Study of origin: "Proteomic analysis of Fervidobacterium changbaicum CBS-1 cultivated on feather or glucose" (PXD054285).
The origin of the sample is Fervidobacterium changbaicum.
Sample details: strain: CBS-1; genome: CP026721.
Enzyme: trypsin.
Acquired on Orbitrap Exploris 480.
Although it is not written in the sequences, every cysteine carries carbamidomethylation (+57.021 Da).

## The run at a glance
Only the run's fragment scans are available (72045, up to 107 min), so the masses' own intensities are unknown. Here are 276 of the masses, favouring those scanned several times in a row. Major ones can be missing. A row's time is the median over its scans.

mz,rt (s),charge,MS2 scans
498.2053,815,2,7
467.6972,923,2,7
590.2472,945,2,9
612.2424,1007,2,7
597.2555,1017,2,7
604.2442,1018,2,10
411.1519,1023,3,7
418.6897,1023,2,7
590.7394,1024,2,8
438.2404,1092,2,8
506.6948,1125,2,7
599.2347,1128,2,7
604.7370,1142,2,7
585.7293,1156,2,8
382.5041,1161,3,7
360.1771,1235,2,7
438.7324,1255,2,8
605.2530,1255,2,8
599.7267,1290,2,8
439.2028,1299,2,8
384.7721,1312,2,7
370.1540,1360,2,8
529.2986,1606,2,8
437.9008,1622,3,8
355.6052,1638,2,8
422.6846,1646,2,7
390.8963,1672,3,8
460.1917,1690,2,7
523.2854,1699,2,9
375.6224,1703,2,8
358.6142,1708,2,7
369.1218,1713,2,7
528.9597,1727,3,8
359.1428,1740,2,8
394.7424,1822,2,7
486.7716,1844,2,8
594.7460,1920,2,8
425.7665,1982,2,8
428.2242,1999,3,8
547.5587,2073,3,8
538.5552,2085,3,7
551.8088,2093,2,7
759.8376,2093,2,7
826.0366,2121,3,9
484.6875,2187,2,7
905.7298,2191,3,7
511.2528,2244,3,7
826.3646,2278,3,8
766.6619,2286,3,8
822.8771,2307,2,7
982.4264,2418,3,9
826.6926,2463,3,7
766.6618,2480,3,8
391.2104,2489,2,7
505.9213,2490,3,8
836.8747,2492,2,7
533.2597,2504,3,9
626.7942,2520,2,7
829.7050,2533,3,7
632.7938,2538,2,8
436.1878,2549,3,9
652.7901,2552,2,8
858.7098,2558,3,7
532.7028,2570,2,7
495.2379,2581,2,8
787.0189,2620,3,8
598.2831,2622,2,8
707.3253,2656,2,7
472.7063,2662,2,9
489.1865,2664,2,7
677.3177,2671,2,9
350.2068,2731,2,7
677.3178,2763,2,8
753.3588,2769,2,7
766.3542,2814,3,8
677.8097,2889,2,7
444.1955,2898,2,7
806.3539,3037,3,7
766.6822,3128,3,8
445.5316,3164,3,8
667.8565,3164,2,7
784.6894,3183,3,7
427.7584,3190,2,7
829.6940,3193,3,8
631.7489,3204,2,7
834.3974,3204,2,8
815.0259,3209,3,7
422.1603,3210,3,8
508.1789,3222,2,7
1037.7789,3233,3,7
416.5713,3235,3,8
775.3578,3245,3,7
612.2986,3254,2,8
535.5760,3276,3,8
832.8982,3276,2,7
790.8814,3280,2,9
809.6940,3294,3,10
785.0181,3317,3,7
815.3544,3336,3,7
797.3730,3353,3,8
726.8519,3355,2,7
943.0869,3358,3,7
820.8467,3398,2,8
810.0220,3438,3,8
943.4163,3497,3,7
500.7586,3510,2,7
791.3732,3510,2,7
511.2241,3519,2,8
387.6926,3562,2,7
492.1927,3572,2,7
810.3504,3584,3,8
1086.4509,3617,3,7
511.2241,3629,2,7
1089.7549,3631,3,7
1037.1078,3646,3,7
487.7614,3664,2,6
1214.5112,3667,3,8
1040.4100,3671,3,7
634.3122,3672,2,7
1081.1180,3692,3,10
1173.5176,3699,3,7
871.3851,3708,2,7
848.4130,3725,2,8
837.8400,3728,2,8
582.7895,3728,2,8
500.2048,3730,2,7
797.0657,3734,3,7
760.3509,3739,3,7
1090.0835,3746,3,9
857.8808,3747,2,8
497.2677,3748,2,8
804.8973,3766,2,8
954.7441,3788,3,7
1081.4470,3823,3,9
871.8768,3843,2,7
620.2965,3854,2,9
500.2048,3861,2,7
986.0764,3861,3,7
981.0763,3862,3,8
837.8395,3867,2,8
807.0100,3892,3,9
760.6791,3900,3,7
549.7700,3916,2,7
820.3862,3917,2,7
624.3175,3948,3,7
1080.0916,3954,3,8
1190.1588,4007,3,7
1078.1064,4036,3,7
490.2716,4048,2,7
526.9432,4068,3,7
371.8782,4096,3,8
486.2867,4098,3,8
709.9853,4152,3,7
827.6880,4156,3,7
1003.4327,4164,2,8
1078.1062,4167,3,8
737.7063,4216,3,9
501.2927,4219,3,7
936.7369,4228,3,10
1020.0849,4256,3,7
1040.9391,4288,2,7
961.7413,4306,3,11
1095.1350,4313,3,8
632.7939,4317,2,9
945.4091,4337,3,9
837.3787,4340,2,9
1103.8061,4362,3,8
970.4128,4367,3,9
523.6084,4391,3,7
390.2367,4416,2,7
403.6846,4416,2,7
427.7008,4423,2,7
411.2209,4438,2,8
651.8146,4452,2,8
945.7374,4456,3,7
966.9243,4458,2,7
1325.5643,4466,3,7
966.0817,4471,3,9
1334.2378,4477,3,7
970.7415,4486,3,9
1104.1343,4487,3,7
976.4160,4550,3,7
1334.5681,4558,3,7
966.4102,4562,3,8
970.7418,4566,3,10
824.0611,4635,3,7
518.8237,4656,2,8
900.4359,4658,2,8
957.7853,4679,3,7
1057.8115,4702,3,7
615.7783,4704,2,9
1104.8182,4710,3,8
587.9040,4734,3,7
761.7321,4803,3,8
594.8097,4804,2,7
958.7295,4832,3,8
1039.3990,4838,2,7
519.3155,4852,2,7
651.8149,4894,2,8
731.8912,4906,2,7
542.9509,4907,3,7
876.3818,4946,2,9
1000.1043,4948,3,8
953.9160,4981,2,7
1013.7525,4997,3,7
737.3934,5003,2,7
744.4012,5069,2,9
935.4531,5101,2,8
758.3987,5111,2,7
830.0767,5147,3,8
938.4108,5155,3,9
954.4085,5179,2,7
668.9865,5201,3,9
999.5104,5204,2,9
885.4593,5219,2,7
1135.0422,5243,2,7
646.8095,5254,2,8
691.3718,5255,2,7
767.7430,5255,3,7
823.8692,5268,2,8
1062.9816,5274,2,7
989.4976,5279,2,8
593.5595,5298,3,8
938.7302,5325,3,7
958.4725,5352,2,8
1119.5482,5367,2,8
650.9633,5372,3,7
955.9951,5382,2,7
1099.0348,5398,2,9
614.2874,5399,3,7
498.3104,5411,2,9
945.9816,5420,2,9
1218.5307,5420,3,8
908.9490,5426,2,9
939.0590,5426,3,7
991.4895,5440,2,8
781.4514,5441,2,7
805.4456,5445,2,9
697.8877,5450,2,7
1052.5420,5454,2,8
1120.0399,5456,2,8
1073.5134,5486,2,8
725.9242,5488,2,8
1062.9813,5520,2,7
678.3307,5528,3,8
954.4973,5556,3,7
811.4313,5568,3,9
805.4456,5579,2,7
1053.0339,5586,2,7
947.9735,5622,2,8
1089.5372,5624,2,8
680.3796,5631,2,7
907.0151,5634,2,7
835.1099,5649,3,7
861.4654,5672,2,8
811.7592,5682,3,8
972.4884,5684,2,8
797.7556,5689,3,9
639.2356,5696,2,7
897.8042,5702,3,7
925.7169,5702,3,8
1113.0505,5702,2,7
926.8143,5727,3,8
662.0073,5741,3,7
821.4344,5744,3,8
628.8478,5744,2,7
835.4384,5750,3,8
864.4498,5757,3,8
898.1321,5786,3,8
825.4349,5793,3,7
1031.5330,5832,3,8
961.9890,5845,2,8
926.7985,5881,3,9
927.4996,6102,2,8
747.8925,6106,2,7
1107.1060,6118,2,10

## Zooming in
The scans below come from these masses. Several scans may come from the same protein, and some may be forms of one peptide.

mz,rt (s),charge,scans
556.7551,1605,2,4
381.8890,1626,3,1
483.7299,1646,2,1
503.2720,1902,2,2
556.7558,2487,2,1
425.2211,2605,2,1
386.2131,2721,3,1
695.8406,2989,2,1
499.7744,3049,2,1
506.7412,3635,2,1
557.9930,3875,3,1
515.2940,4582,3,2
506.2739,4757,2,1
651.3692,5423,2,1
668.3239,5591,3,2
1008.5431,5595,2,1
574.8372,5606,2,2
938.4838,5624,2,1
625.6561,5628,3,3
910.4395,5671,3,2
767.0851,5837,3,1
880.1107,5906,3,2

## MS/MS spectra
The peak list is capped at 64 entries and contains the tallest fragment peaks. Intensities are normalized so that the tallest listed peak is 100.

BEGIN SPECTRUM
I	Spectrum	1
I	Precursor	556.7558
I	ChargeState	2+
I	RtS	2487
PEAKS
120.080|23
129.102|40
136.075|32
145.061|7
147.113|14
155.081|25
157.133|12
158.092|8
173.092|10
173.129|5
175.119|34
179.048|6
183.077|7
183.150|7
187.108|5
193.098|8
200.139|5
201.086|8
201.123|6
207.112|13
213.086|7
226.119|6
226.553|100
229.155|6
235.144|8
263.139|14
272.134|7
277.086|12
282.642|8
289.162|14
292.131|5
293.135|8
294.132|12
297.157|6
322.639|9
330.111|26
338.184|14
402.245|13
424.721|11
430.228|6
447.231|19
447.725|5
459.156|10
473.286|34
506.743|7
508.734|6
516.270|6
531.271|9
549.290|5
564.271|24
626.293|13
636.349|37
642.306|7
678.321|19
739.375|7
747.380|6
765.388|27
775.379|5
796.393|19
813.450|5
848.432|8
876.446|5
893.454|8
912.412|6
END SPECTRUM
Suggested sequence: EAM(+15.99)EYALNR
Estimated probability: 0.99
Other contenders: nothing close
From: ABC transporter substrate-binding protein (CBS1_02645, A0ABX5QQT9)
Peaks accounted for: 136.075 is Y immonium, 158.092 is y1-17, 173.092 is a2, 175.119 is y1, 183.077 is b2-18, 201.086 is b2, 272.134 is y2-17, 289.162 is y2, 330.111 is b3-18, 402.245 is y3, 459.156 is b4-18, 473.286 is y4, 636.349 is y5, 747.380 is y6-18, 765.388 is y6, 848.432 is y7-64, 912.412 is y7

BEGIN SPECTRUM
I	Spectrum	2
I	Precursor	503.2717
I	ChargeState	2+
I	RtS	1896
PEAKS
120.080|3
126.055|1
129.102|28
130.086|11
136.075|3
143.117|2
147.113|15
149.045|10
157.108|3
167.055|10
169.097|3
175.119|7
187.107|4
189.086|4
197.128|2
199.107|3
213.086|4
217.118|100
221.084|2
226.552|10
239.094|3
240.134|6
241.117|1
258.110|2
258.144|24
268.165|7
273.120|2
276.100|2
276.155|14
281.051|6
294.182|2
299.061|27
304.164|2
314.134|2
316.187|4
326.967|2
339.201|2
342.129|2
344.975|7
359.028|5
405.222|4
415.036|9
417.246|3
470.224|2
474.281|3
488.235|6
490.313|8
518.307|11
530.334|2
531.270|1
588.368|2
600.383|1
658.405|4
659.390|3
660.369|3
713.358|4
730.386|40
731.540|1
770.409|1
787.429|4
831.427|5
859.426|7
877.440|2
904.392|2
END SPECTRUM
Suggested sequence: RFTIPDEK
Estimated probability: 0.95
Other contenders: nothing close
From: ABC transporter substrate-binding protein (CBS1_02645, A0ABX5QQT9)
Peaks accounted for: 120.080 is F immonium, 129.102 is y1-18, 130.086 is y1-17, 147.113 is y1, 258.144 is y2-18, 276.155 is y2, 342.129 is int PDE, 405.222 is b3, 470.224 is y4-18, 488.235 is y4, 490.313 is a4, 518.307 is b4, 713.358 is b6-17, 730.386 is b6, 831.427 is y7-18, 859.426 is b7

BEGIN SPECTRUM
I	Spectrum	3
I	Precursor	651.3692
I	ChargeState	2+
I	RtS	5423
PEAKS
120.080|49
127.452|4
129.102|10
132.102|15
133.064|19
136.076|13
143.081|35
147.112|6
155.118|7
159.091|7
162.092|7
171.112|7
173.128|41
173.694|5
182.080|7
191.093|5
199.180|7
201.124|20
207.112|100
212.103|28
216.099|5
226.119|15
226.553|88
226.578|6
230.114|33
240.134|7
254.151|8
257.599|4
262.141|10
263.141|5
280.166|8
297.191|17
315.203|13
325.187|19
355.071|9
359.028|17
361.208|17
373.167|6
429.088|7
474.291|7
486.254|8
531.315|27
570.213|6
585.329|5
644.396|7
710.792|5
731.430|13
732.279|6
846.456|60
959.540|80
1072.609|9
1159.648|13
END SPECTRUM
Suggested sequence: AASILDSLGLVDK
Estimated probability: 0.99
Other contenders: nothing close
From: ABC transporter substrate-binding protein (CBS1_02645, A0ABX5QQT9)
Peaks accounted for: 129.102 is y1-18, 143.081 is b2, 147.112 is y1, 212.103 is b3-18, 230.114 is b3, 262.141 is y2, 325.187 is b4-18, 361.208 is y3, 474.291 is y4, 531.315 is y5, 644.396 is y6, 731.430 is y7, 846.456 is y8, 959.540 is y9, 1159.648 is y11

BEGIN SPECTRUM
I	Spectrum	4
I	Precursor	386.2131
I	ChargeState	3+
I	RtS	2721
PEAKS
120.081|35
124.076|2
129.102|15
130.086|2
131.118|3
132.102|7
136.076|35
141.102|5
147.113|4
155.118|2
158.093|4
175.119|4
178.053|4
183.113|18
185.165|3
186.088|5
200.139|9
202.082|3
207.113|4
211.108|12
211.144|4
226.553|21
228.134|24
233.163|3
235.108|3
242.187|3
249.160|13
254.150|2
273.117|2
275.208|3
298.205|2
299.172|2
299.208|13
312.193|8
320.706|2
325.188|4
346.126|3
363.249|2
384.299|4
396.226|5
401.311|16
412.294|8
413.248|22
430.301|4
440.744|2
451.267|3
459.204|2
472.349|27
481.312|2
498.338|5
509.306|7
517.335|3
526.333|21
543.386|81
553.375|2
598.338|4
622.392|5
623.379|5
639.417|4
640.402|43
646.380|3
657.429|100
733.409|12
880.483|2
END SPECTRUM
Suggested sequence: YIFSEELKK
Estimated probability: 0.90
Other contenders: nothing close
From: ABC transporter substrate-binding protein (CBS1_02645, A0ABX5QQT9)
Peaks accounted for: 120.081 is F immonium, 129.102 is y1-18, 130.086 is y1-17, 136.076 is Y immonium, 147.113 is y1, 249.160 is a2, 275.208 is y2, 396.226 is a3, 440.744 is y7^2, 517.335 is y4, 646.380 is y5, 733.409 is y6, 880.483 is y7

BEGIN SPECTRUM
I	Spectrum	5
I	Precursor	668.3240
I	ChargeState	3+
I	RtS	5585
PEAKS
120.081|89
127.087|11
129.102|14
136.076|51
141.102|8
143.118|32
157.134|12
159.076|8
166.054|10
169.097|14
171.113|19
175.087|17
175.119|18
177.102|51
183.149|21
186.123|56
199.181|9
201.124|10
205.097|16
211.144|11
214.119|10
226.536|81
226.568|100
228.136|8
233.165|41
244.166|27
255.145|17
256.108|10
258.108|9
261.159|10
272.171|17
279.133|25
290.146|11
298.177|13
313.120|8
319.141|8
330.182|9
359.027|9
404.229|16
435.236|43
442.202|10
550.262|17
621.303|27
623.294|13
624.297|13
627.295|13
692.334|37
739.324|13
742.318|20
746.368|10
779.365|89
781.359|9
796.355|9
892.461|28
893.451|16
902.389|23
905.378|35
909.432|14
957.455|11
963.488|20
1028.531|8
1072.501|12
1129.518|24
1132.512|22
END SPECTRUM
Suggested sequence: FIAGEIDYMAISAADYPR
Estimated probability: 0.99
Other contenders: nothing close
From: ABC transporter substrate-binding protein (CBS1_02645, A0ABX5QQT9)
Peaks accounted for: 120.081 is F immonium, 136.076 is Y immonium, 175.119 is y1, 233.165 is a2, 255.145 is y2-17, 258.108 is int AGE, 261.159 is b2, 272.171 is y2, 435.236 is y3, 550.262 is y4, 621.303 is y5, 692.334 is y6, 746.368 is b7, 779.365 is y7, 892.461 is y8, 909.432 is b8, 963.488 is y9

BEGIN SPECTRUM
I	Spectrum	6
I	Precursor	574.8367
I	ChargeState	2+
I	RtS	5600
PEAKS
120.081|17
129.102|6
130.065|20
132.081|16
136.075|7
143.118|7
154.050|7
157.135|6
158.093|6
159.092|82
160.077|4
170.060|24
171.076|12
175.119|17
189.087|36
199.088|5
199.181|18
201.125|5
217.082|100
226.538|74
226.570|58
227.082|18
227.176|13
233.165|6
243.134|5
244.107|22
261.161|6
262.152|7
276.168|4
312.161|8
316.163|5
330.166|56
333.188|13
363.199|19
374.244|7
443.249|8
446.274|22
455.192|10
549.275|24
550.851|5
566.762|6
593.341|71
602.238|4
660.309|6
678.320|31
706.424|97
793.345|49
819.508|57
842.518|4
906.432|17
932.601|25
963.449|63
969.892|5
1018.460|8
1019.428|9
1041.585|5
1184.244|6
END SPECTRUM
Suggested sequence: SELLLFLASR
Estimated probability: 0.99
Other contenders: nothing close
From: Thymidylate kinase (tmk, A0ABX5QQG4)
Peaks accounted for: 120.081 is F immonium, 158.093 is y1-17, 175.119 is y1, 189.087 is a2, 199.181 is int LL-28, 217.082 is b2, 227.176 is int LL, 233.165 is int LF-28, 243.134 is int EL, 261.161 is int LF, 262.152 is y2, 316.163 is y3-17, 330.166 is b3, 333.188 is y3, 374.244 is int LLF, 443.249 is b4, 446.274 is y4, 593.341 is y5, 706.424 is y6, 819.508 is y7, 932.601 is y8

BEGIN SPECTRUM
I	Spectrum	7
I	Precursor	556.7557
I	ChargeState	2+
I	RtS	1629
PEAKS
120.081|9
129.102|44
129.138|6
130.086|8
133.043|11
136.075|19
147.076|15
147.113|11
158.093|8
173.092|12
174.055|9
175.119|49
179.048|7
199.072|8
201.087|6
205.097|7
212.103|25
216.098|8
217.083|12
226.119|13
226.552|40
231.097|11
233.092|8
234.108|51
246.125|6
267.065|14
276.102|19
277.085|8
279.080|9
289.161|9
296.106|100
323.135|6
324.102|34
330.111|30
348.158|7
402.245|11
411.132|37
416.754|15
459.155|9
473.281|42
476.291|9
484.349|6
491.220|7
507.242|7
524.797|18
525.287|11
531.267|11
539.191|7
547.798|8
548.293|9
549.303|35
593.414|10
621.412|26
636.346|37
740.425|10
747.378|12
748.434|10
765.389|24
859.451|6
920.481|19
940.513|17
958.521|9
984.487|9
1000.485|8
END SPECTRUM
Same precursor as scan 1, but 14 min earlier. The peaks in common include that scan's b2, y1, y2, y3, y4, y5 and y6.
Suggested sequence: EAM(+15.99)EYALNR
Estimated probability: 0.99
Other contenders: nothing close
From: ABC transporter substrate-binding protein (CBS1_02645, A0ABX5QQT9)
Peaks accounted for: 136.075 is Y immonium, 158.093 is y1-17, 173.092 is a2, 175.119 is y1, 201.087 is b2, 289.161 is y2, 330.111 is b3-18, 402.245 is y3, 459.155 is b4-18, 473.281 is y4, 636.346 is y5, 747.378 is y6-18, 765.389 is y6

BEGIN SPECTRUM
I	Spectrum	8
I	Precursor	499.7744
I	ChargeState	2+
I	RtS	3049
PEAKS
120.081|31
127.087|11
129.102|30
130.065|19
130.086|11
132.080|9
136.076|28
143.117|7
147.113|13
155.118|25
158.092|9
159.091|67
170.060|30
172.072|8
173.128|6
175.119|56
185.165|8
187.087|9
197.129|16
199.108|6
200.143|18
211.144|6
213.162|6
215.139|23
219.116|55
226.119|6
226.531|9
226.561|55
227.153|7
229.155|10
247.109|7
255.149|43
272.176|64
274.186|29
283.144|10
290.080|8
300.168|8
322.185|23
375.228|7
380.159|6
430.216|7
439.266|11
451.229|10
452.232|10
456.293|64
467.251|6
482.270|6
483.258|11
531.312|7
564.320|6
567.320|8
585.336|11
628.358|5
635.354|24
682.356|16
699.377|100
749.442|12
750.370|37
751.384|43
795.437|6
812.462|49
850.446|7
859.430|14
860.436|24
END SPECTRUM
Suggested sequence: WLNEPIAR
Estimated probability: 0.99
Other contenders: nothing close
From: Glycosyltransferase (CBS1_07895, A0ABX5QVL0)
Peaks accounted for: 158.092 is y1-17, 159.091 is W immonium, 175.119 is y1, 272.176 is a2, 300.168 is b2, 439.266 is y4-17, 456.293 is y4, 567.320 is y5-18, 585.336 is y5, 682.356 is y6-17, 699.377 is y6, 795.437 is y7-17, 812.462 is y7

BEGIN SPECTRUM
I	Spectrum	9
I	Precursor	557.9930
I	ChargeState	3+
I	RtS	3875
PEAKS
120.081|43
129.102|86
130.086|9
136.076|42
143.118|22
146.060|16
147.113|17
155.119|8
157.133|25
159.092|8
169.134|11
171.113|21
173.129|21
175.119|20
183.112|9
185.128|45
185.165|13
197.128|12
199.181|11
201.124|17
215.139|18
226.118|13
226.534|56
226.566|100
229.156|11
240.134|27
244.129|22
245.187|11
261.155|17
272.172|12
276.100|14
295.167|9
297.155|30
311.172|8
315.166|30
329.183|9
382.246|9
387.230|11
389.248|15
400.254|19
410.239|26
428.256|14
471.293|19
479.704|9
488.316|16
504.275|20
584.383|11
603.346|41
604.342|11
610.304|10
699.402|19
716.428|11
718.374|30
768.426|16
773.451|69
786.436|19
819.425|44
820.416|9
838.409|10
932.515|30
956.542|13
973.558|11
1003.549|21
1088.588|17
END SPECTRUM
Suggested sequence: KAASILDSLGLVDKNK
Estimated probability: 0.99
Other contenders: nothing close
From: ABC transporter substrate-binding protein (CBS1_02645, A0ABX5QQT9)
Peaks accounted for: 129.102 is y1-18, 130.086 is y1-17, 147.113 is y1, 183.112 is b2-17, 244.129 is y2-17, 261.155 is y2, 387.230 is y7^2, 389.248 is y3, 471.293 is b5, 504.275 is y4, 584.383 is b6, 603.346 is y5, 699.402 is b7, 716.428 is y6, 768.426 is b8-18, 773.451 is y7, 786.436 is b8, 956.542 is b10, 973.558 is y9, 1088.588 is y10

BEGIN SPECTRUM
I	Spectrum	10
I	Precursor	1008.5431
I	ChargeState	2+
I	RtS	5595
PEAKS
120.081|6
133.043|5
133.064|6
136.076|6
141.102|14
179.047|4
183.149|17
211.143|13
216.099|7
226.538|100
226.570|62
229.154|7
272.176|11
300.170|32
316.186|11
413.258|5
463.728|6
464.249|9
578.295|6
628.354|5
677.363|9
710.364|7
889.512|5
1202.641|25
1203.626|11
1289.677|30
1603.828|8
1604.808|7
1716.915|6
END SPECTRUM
Suggested sequence: LWLTNVSPSEIVVNGPYK
Estimated probability: 0.99
Other contenders: nothing close
From: ABC transporter substrate-binding protein (CBS1_02645, A0ABX5QQT9)
Peaks accounted for: 136.076 is Y immonium, 272.176 is a2, 300.170 is b2, 413.258 is b3, 464.249 is y4, 578.295 is y5, 628.354 is b5, 677.363 is y6, 889.512 is y8, 1202.641 is y11, 1289.677 is y12, 1603.828 is y15, 1716.915 is y16

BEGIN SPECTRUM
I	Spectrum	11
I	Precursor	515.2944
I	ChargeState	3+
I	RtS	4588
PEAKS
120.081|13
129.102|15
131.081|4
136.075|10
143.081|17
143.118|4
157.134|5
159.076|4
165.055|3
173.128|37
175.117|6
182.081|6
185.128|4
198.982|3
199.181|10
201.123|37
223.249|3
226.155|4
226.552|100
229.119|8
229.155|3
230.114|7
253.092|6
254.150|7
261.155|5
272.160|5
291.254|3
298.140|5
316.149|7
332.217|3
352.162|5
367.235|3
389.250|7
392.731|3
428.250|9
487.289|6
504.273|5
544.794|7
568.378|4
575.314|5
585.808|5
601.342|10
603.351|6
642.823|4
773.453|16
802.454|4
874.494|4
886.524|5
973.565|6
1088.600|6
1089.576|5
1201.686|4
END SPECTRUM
Against scan 9, the neutral mass is about 128.10 Da lighter. Recurring here: that scan's y2, y3, y4, y5, y7, y9 and y10.
Suggested sequence: AASILDSLGLVDKNK
Estimated probability: 0.99
Other contenders: nothing close
From: ABC transporter substrate-binding protein (CBS1_02645, A0ABX5QQT9)
Peaks accounted for: 129.102 is y1-18, 131.081 is y2^2, 143.081 is b2, 230.114 is b3, 254.150 is int ASI-18, 261.155 is y2, 272.160 is int ASI, 298.140 is int LDS-18, 316.149 is int LDS, 389.250 is y3, 487.289 is y9^2, 504.273 is y4, 544.794 is y10^2, 601.342 is y11^2, 603.351 is y5, 773.453 is y7, 886.524 is y8, 973.565 is y9, 1088.600 is y10, 1201.686 is y11

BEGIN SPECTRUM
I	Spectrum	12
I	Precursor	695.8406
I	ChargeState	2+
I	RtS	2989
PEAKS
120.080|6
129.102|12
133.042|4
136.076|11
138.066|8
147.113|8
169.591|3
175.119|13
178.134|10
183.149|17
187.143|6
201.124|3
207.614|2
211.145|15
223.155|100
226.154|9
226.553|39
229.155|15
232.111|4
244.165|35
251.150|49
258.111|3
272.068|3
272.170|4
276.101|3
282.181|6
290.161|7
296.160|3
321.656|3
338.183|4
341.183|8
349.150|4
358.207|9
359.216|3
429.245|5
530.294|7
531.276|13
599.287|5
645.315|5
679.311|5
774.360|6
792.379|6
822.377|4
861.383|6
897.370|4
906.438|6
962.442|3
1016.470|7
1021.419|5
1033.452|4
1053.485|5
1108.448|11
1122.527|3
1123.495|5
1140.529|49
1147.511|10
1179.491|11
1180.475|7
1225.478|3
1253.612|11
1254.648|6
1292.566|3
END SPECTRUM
Suggested sequence: HISFNFDTANPK
Estimated probability: 0.99
Other contenders: nothing close
From: ABC transporter substrate-binding protein (CBS1_02645, A0ABX5QQT9)
Peaks accounted for: 120.080 is F immonium, 129.102 is y1-18, 147.113 is y1, 201.124 is int IS, 223.155 is a2, 226.154 is y2-18, 244.165 is y2, 251.150 is b2, 338.183 is b3, 341.183 is y3-17, 349.150 is int SFN, 358.207 is y3, 429.245 is y4, 530.294 is y5, 599.287 is b5, 645.315 is y6, 792.379 is y7, 861.383 is b7, 906.438 is y8, 962.442 is b8, 1053.485 is y9, 1122.527 is y10-18, 1123.495 is y10-17, 1140.529 is y10, 1147.511 is b10, 1253.612 is y11

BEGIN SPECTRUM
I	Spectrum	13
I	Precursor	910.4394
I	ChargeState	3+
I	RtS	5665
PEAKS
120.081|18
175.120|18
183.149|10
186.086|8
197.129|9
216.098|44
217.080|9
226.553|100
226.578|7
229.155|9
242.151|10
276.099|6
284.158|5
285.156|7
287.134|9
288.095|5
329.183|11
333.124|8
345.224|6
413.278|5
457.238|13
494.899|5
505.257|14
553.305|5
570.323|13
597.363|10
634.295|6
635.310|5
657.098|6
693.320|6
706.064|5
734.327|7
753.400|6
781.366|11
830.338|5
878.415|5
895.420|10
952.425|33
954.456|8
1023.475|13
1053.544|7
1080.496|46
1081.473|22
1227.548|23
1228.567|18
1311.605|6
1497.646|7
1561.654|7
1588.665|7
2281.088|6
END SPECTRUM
Suggested sequence: TNLQILDSSVVGQM(+15.99)FGAGNFECGIR
Estimated probability: 0.99
Other contenders: nothing close
From: ABC transporter substrate-binding protein (CBS1_02645, A0ABX5QQT9)
Peaks accounted for: 120.081 is F immonium, 175.120 is y1, 186.086 is int GQ, 216.098 is b2, 242.151 is int LQ, 276.099 is int QM(+15.99), 285.156 is int VGQ, 329.183 is b3, 333.124 is int GQM(+15.99), 345.224 is y3, 457.238 is b4, 505.257 is y4, 553.305 is b5-17, 570.323 is b5, 634.295 is y5, 781.366 is y6, 895.420 is y7, 952.425 is y8, 1023.475 is y9, 1053.544 is b10-18, 1080.496 is y10, 1227.548 is y11

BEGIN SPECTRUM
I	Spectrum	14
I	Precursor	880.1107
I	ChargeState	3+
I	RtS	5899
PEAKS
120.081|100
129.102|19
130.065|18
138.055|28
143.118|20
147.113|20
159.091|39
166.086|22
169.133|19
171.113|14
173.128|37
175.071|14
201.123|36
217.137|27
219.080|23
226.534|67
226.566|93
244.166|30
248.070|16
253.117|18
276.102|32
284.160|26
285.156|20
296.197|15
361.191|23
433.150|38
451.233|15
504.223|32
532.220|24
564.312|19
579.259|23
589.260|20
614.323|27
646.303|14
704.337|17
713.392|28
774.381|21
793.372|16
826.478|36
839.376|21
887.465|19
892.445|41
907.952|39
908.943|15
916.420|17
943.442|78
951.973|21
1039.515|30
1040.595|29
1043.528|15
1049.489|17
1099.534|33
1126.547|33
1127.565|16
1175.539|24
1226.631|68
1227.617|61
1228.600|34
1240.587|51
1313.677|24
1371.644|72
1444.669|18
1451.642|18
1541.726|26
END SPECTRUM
Suggested sequence: DGLRDFPDGTTFEFTILVQNQPK
Estimated probability: 0.90
Other contenders: nothing close
From: ABC transporter substrate-binding protein (CBS1_02645, A0ABX5QQT9)
Peaks accounted for: 120.081 is F immonium, 129.102 is y1-18, 147.113 is y1, 244.166 is y2, 579.259 is b11-18^2, 614.323 is y5, 704.337 is b6, 713.392 is y6, 826.478 is y7, 916.420 is b8, 1040.595 is y9, 1175.539 is b11, 1451.642 is b13

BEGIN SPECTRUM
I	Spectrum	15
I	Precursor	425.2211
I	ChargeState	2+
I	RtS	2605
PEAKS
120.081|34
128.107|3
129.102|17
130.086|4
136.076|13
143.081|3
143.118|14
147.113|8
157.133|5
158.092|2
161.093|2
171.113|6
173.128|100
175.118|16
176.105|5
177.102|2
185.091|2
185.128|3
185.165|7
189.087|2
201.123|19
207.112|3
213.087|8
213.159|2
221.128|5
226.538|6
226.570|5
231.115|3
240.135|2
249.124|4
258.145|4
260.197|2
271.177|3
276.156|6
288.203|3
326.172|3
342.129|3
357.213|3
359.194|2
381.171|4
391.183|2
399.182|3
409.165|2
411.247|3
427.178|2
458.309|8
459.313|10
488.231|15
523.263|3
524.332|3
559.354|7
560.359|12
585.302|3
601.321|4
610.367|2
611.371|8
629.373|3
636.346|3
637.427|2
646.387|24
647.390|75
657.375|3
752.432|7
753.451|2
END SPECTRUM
Against scan 2, this peptide measures about 156.10 Da lighter. Recurring here: scan 2's y1, y2 and y4. Moved by the same mass: scan 2's b3 to 249.124 (b2 here).
Suggested sequence: FTIPDEK
Estimated probability: 0.99
Other contenders: nothing close
From: ABC transporter substrate-binding protein (CBS1_02645, A0ABX5QQT9)
Peaks accounted for: 120.081 is F immonium, 129.102 is y1-18, 130.086 is y1-17, 147.113 is y1, 221.128 is a2, 231.115 is b2-18, 249.124 is b2, 258.145 is y2-18, 276.156 is y2, 391.183 is y3, 488.231 is y4, 601.321 is y5

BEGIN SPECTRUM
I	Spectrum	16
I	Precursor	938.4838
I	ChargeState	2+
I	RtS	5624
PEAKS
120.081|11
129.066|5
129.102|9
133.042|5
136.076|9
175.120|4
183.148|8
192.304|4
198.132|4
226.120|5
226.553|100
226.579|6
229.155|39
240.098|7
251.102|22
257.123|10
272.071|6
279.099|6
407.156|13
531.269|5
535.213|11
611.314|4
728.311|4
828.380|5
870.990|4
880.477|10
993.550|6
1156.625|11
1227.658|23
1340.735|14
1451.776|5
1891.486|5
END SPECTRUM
Suggested sequence: DYQQIAYIFSEELKK at M+1
Estimated probability: 0.99
Other contenders: nothing close
From: ABC transporter substrate-binding protein (CBS1_02645, A0ABX5QQT9)
Peaks accounted for: 120.081 is F immonium, 129.102 is y1-18, 136.076 is Y immonium, 251.102 is a2, 279.099 is b2, 407.156 is b3, 535.213 is b4, 880.477 is y7, 993.550 is y8, 1156.625 is y9, 1227.658 is y10, 1340.735 is y11, 1451.776 is y12-17

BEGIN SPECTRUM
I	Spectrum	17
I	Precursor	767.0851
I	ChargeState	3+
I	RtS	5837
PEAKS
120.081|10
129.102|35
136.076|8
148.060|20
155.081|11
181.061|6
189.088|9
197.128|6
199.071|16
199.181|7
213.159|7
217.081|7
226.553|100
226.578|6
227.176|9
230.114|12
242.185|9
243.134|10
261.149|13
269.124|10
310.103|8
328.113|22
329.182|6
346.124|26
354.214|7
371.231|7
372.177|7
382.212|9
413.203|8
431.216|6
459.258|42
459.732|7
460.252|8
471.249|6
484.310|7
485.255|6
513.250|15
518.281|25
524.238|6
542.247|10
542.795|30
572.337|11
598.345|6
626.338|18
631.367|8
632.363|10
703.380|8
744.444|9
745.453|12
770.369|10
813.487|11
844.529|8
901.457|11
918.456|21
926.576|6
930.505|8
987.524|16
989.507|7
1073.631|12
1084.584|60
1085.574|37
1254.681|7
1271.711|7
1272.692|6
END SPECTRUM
Suggested sequence: IIEEVYNGLAIPGGGLMLPTNK
Estimated probability: 0.90
Other contenders: nothing close
From: ABC transporter substrate-binding protein (CBS1_02645, A0ABX5QQT9)
Peaks accounted for: 129.102 is y1-18, 136.076 is Y immonium, 199.181 is a2, 227.176 is b2, 269.124 is int PGGG, 372.177 is int IEE, 459.258 is y4, 485.255 is b4, 513.250 is int PGGGLM, 542.795 is y11^2, 572.337 is y5, 626.338 is y13-17^2, 703.380 is y6, 918.456 is b8, 930.505 is y9, 987.524 is y10, 1084.584 is y11

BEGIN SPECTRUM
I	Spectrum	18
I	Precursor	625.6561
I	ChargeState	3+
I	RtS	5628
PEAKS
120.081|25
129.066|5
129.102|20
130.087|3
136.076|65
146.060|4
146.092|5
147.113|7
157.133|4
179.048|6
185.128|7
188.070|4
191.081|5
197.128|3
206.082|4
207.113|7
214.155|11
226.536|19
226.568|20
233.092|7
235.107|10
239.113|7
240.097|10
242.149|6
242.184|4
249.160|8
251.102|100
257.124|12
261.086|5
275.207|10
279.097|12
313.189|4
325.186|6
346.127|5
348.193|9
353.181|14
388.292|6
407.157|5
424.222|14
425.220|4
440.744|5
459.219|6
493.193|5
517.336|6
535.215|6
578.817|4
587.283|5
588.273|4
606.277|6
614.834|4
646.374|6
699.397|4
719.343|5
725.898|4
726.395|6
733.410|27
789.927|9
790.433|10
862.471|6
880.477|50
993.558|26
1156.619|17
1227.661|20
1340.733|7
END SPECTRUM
Relative to scan 4, the neutral mass is about 718.33 Da heavier. Shared peaks include that scan's y1, y2, y4, y5, y6, y7 and y7^2.
Suggested sequence: DYQQIAYIFSEELKK
Estimated probability: 0.99
Other contenders: nothing close
From: ABC transporter substrate-binding protein (CBS1_02645, A0ABX5QQT9)
Peaks accounted for: 120.081 is F immonium, 129.102 is y1-18, 130.087 is y1-17, 136.076 is Y immonium, 147.113 is y1, 157.133 is int IA-28, 185.128 is int IA, 207.113 is int AY-28, 214.155 is int QI-28, 235.107 is int AY, 242.149 is int QI, 251.102 is a2, 257.124 is int QQ, 261.086 is b2-18, 275.207 is y2, 279.097 is b2, 313.189 is int QIA, 348.193 is int IAY, 388.292 is y3, 407.157 is b3, 424.222 is int YIF, 440.744 is y7^2, 493.193 is int FSEE, 517.336 is y4, 535.215 is b4, 578.817 is y9^2, 646.374 is y5, 719.343 is b6, 725.898 is y12-18^2, 726.395 is y12-17^2, 733.410 is y6, 789.927 is y13-18^2, 790.433 is y13-17^2, 862.471 is y7-18, 880.477 is y7, 993.558 is y8, 1156.619 is y9, 1227.661 is y10, 1340.733 is y11

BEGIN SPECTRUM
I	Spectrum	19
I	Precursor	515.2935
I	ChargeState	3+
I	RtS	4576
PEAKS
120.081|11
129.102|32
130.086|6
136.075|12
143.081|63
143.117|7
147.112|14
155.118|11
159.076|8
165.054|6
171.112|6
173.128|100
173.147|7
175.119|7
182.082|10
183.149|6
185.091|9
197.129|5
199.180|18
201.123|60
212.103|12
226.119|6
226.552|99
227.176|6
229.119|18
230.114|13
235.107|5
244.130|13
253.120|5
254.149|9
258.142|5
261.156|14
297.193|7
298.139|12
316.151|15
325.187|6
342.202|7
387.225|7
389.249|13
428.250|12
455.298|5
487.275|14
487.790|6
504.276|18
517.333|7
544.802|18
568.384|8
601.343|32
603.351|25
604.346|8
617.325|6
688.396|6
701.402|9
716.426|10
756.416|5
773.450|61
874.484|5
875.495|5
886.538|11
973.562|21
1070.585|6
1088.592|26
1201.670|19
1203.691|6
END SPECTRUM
Same precursor as scan 11 and at about the same time. Recurring here: that scan's y5, y7, y8, y9, y10, y10^2, y11 and y11^2.
Suggested sequence: AASILDSLGLVDKNK
Estimated probability: 0.99
Other contenders: nothing close
From: ABC transporter substrate-binding protein (CBS1_02645, A0ABX5QQT9)
Peaks accounted for: 129.102 is y1-18, 130.086 is y1-17, 143.081 is b2, 143.117 is int LG-28, 147.112 is y1, 159.076 is int AS, 171.112 is int LG, 173.128 is int SI-28, 199.180 is int IL-28, 201.123 is int SI, 212.103 is b3-18, 227.176 is int IL, 229.119 is int LD, 230.114 is b3, 244.130 is y2-17, 261.156 is y2, 298.139 is int LDS-18, 316.151 is int LDS, 325.187 is b4-18, 342.202 is int ILD, 387.225 is y7^2, 389.249 is y3, 504.276 is y4, 544.802 is y10^2, 601.343 is y11^2, 603.351 is y5, 701.402 is y13^2, 716.426 is y6, 756.416 is y7-17, 773.450 is y7, 886.538 is y8, 973.562 is y9, 1070.585 is y10-18, 1088.592 is y10, 1201.670 is y11

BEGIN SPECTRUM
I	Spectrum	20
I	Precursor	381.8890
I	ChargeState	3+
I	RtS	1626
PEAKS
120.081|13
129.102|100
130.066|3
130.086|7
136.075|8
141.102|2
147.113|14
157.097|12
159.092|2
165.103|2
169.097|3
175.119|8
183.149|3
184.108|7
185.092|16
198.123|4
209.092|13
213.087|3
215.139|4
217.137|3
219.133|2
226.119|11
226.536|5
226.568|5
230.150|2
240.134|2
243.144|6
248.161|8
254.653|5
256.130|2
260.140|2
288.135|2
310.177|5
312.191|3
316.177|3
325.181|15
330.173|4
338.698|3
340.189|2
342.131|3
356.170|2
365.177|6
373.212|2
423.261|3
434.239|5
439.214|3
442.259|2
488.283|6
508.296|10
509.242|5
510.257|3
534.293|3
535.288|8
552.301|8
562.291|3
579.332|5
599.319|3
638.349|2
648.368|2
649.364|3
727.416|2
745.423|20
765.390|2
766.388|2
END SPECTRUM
Suggested sequence: GVNKPITWTK
Estimated probability: 0.99
Other contenders: nothing close
From: ABC transporter substrate-binding protein (CBS1_02645, A0ABX5QQT9)
Peaks accounted for: 129.102 is a2, 130.086 is y1-17, 147.113 is y1, 157.097 is b2, 159.092 is W immonium, 215.139 is int IT, 230.150 is y2-18, 240.134 is b5-17^2, 243.144 is a3, 248.161 is y2, 260.140 is int TW-28, 288.135 is int TW, 312.191 is int PIT, 316.177 is y5-17^2, 373.212 is y6^2, 434.239 is y3, 535.288 is y4, 599.319 is int PITWT, 648.368 is y5, 727.416 is y6-18, 745.423 is y6

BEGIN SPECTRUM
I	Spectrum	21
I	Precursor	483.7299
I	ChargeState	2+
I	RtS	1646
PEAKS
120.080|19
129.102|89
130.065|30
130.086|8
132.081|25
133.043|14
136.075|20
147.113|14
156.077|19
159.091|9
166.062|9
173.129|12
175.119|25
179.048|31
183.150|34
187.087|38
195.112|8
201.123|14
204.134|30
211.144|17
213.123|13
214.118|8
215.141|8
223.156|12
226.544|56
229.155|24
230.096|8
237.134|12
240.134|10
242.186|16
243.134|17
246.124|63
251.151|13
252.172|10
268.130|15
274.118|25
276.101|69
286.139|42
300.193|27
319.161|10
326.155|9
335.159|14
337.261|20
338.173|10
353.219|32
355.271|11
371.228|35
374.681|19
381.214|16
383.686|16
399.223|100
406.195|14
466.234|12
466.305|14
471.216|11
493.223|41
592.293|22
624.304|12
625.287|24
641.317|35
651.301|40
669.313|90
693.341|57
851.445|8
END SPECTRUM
Suggested sequence: SWTVSSDGK
Estimated probability: 0.99
Other contenders: nothing close
From: ABC transporter substrate-binding protein (CBS1_02645, A0ABX5QQT9)
Peaks accounted for: 129.102 is y1-18, 130.086 is y1-17, 147.113 is y1, 159.091 is W immonium, 204.134 is y2, 246.124 is a2, 274.118 is b2, 319.161 is y3, 338.173 is y7-18^2, 406.195 is y4, 493.223 is y5, 592.293 is y6, 693.341 is y7

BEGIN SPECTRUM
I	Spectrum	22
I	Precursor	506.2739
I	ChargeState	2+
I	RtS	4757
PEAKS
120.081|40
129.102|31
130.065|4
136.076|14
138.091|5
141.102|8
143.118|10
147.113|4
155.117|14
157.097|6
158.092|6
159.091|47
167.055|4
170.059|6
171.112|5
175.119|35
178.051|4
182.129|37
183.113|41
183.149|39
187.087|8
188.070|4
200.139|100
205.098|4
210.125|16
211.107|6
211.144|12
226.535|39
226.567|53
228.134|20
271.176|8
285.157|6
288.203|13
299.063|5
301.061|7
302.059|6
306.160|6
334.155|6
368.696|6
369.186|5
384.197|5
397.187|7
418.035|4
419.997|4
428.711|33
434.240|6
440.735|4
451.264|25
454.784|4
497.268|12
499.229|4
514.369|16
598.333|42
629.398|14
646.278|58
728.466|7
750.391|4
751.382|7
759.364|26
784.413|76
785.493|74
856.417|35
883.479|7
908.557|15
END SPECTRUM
Suggested sequence: QVWFYLR
Estimated probability: 0.50
Other contenders: QVWFYIR, 0.50
From: ABC transporter substrate-binding protein (CBS1_02645, A0ABX5QQT9)
Fragments explained for the first candidate: 120.081 is F immonium, 136.076 is Y immonium, 158.092 is y1-17, 159.091 is W immonium, 175.119 is y1, 200.139 is a2, 210.125 is b2-18, 211.107 is b2-17, 228.134 is b2, 271.176 is y2-17, 288.203 is y2, 306.160 is int WF-28, 334.155 is int WF, 384.197 is y5-17^2, 397.187 is b3-17, 434.240 is y3-17, 451.264 is y3, 497.268 is parent-18^2, 598.333 is y4, 784.413 is y5, 883.479 is y6

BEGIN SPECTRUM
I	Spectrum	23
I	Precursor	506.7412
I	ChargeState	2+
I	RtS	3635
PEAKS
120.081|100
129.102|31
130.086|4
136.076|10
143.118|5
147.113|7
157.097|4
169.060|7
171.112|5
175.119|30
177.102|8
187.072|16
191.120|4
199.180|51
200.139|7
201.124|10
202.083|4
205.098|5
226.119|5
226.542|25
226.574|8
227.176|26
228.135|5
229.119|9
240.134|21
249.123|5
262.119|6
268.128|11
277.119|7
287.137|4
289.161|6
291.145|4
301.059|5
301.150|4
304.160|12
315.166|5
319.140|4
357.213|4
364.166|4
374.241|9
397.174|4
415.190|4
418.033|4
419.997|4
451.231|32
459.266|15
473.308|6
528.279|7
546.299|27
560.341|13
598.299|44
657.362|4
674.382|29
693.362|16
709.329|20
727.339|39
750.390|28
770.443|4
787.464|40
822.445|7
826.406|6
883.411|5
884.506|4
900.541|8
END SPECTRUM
Suggested sequence: EGVEFFER
Estimated probability: 0.99
Other contenders: nothing close
From: Thymidylate kinase (tmk, A0ABX5QQG4)
Peaks accounted for: 120.081 is F immonium, 169.060 is b2-18, 175.119 is y1, 187.072 is b2, 268.128 is b3-18, 287.137 is y2-17, 291.145 is y4-17^2, 304.160 is y2, 397.174 is b4-18, 415.190 is b4, 451.231 is y3, 598.299 is y4, 709.329 is b6, 727.339 is y5, 826.406 is y6

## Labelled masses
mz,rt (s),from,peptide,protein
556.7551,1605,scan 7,EAM(+15.99)EYALNR,ABC transporter substrate-binding protein (A0ABX5QQT9)
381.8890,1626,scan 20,GVNKPITWTK,ABC transporter substrate-binding protein (A0ABX5QQT9)
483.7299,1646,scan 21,SWTVSSDGK,ABC transporter substrate-binding protein (A0ABX5QQT9)
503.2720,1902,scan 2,RFTIPDEK,ABC transporter substrate-binding protein (A0ABX5QQT9)
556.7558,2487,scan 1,EAM(+15.99)EYALNR,ABC transporter substrate-binding protein (A0ABX5QQT9)
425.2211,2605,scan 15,FTIPDEK,ABC transporter substrate-binding protein (A0ABX5QQT9)
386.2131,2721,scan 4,YIFSEELKK,ABC transporter substrate-binding protein (A0ABX5QQT9)
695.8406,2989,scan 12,HISFNFDTANPK,ABC transporter substrate-binding protein (A0ABX5QQT9)
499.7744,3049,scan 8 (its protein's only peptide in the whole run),WLNEPIAR,Glycosyltransferase (A0ABX5QVL0) (rests on one peptide)
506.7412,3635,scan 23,EGVEFFER,tmk
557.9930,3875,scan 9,KAASILDSLGLVDKNK,ABC transporter substrate-binding protein (A0ABX5QQT9)
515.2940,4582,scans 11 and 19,AASILDSLGLVDKNK,ABC transporter substrate-binding protein (A0ABX5QQT9)
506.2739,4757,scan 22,QVWFYLR (I or L uncertain),ABC transporter substrate-binding protein (A0ABX5QQT9)
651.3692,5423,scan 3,AASILDSLGLVDK,ABC transporter substrate-binding protein (A0ABX5QQT9)
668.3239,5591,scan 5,FIAGEIDYMAISAADYPR,ABC transporter substrate-binding protein (A0ABX5QQT9)
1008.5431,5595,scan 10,LWLTNVSPSEIVVNGPYK,ABC transporter substrate-binding protein (A0ABX5QQT9)
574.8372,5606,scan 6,SELLLFLASR,tmk
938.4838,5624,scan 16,DYQQIAYIFSEELKK at M+1,ABC transporter substrate-binding protein (A0ABX5QQT9)
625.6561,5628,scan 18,DYQQIAYIFSEELKK,ABC transporter substrate-binding protein (A0ABX5QQT9)
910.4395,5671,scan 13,TNLQILDSSVVGQM(+15.99)FGAGNFECGIR,ABC transporter substrate-binding protein (A0ABX5QQT9)
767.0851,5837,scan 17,IIEEVYNGLAIPGGGLMLPTNK,ABC transporter substrate-binding protein (A0ABX5QQT9)
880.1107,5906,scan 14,DGLRDFPDGTTFEFTILVQNQPK,ABC transporter substrate-binding protein (A0ABX5QQT9)

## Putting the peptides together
- Scans 1, 2, 3, 4, 5, 7, 9, 10, 11, 12, 13, 14, 15, 16, 17, 18, 19, 20, 21 and 22: 17 peptides of ABC transporter substrate-binding protein (CBS1_02645, A0ABX5QQT9). These scans cover residues 90-105, 140-157, 204-221, 270-287, 315-326, 338-346, 349-370, 388-441 and 446-470 of its 590 residues.
- Scans 6 and 23: 2 peptides of Thymidylate kinase (tmk, A0ABX5QQG4). These scans cover residues 59-68 and 151-158 of its 199 residues.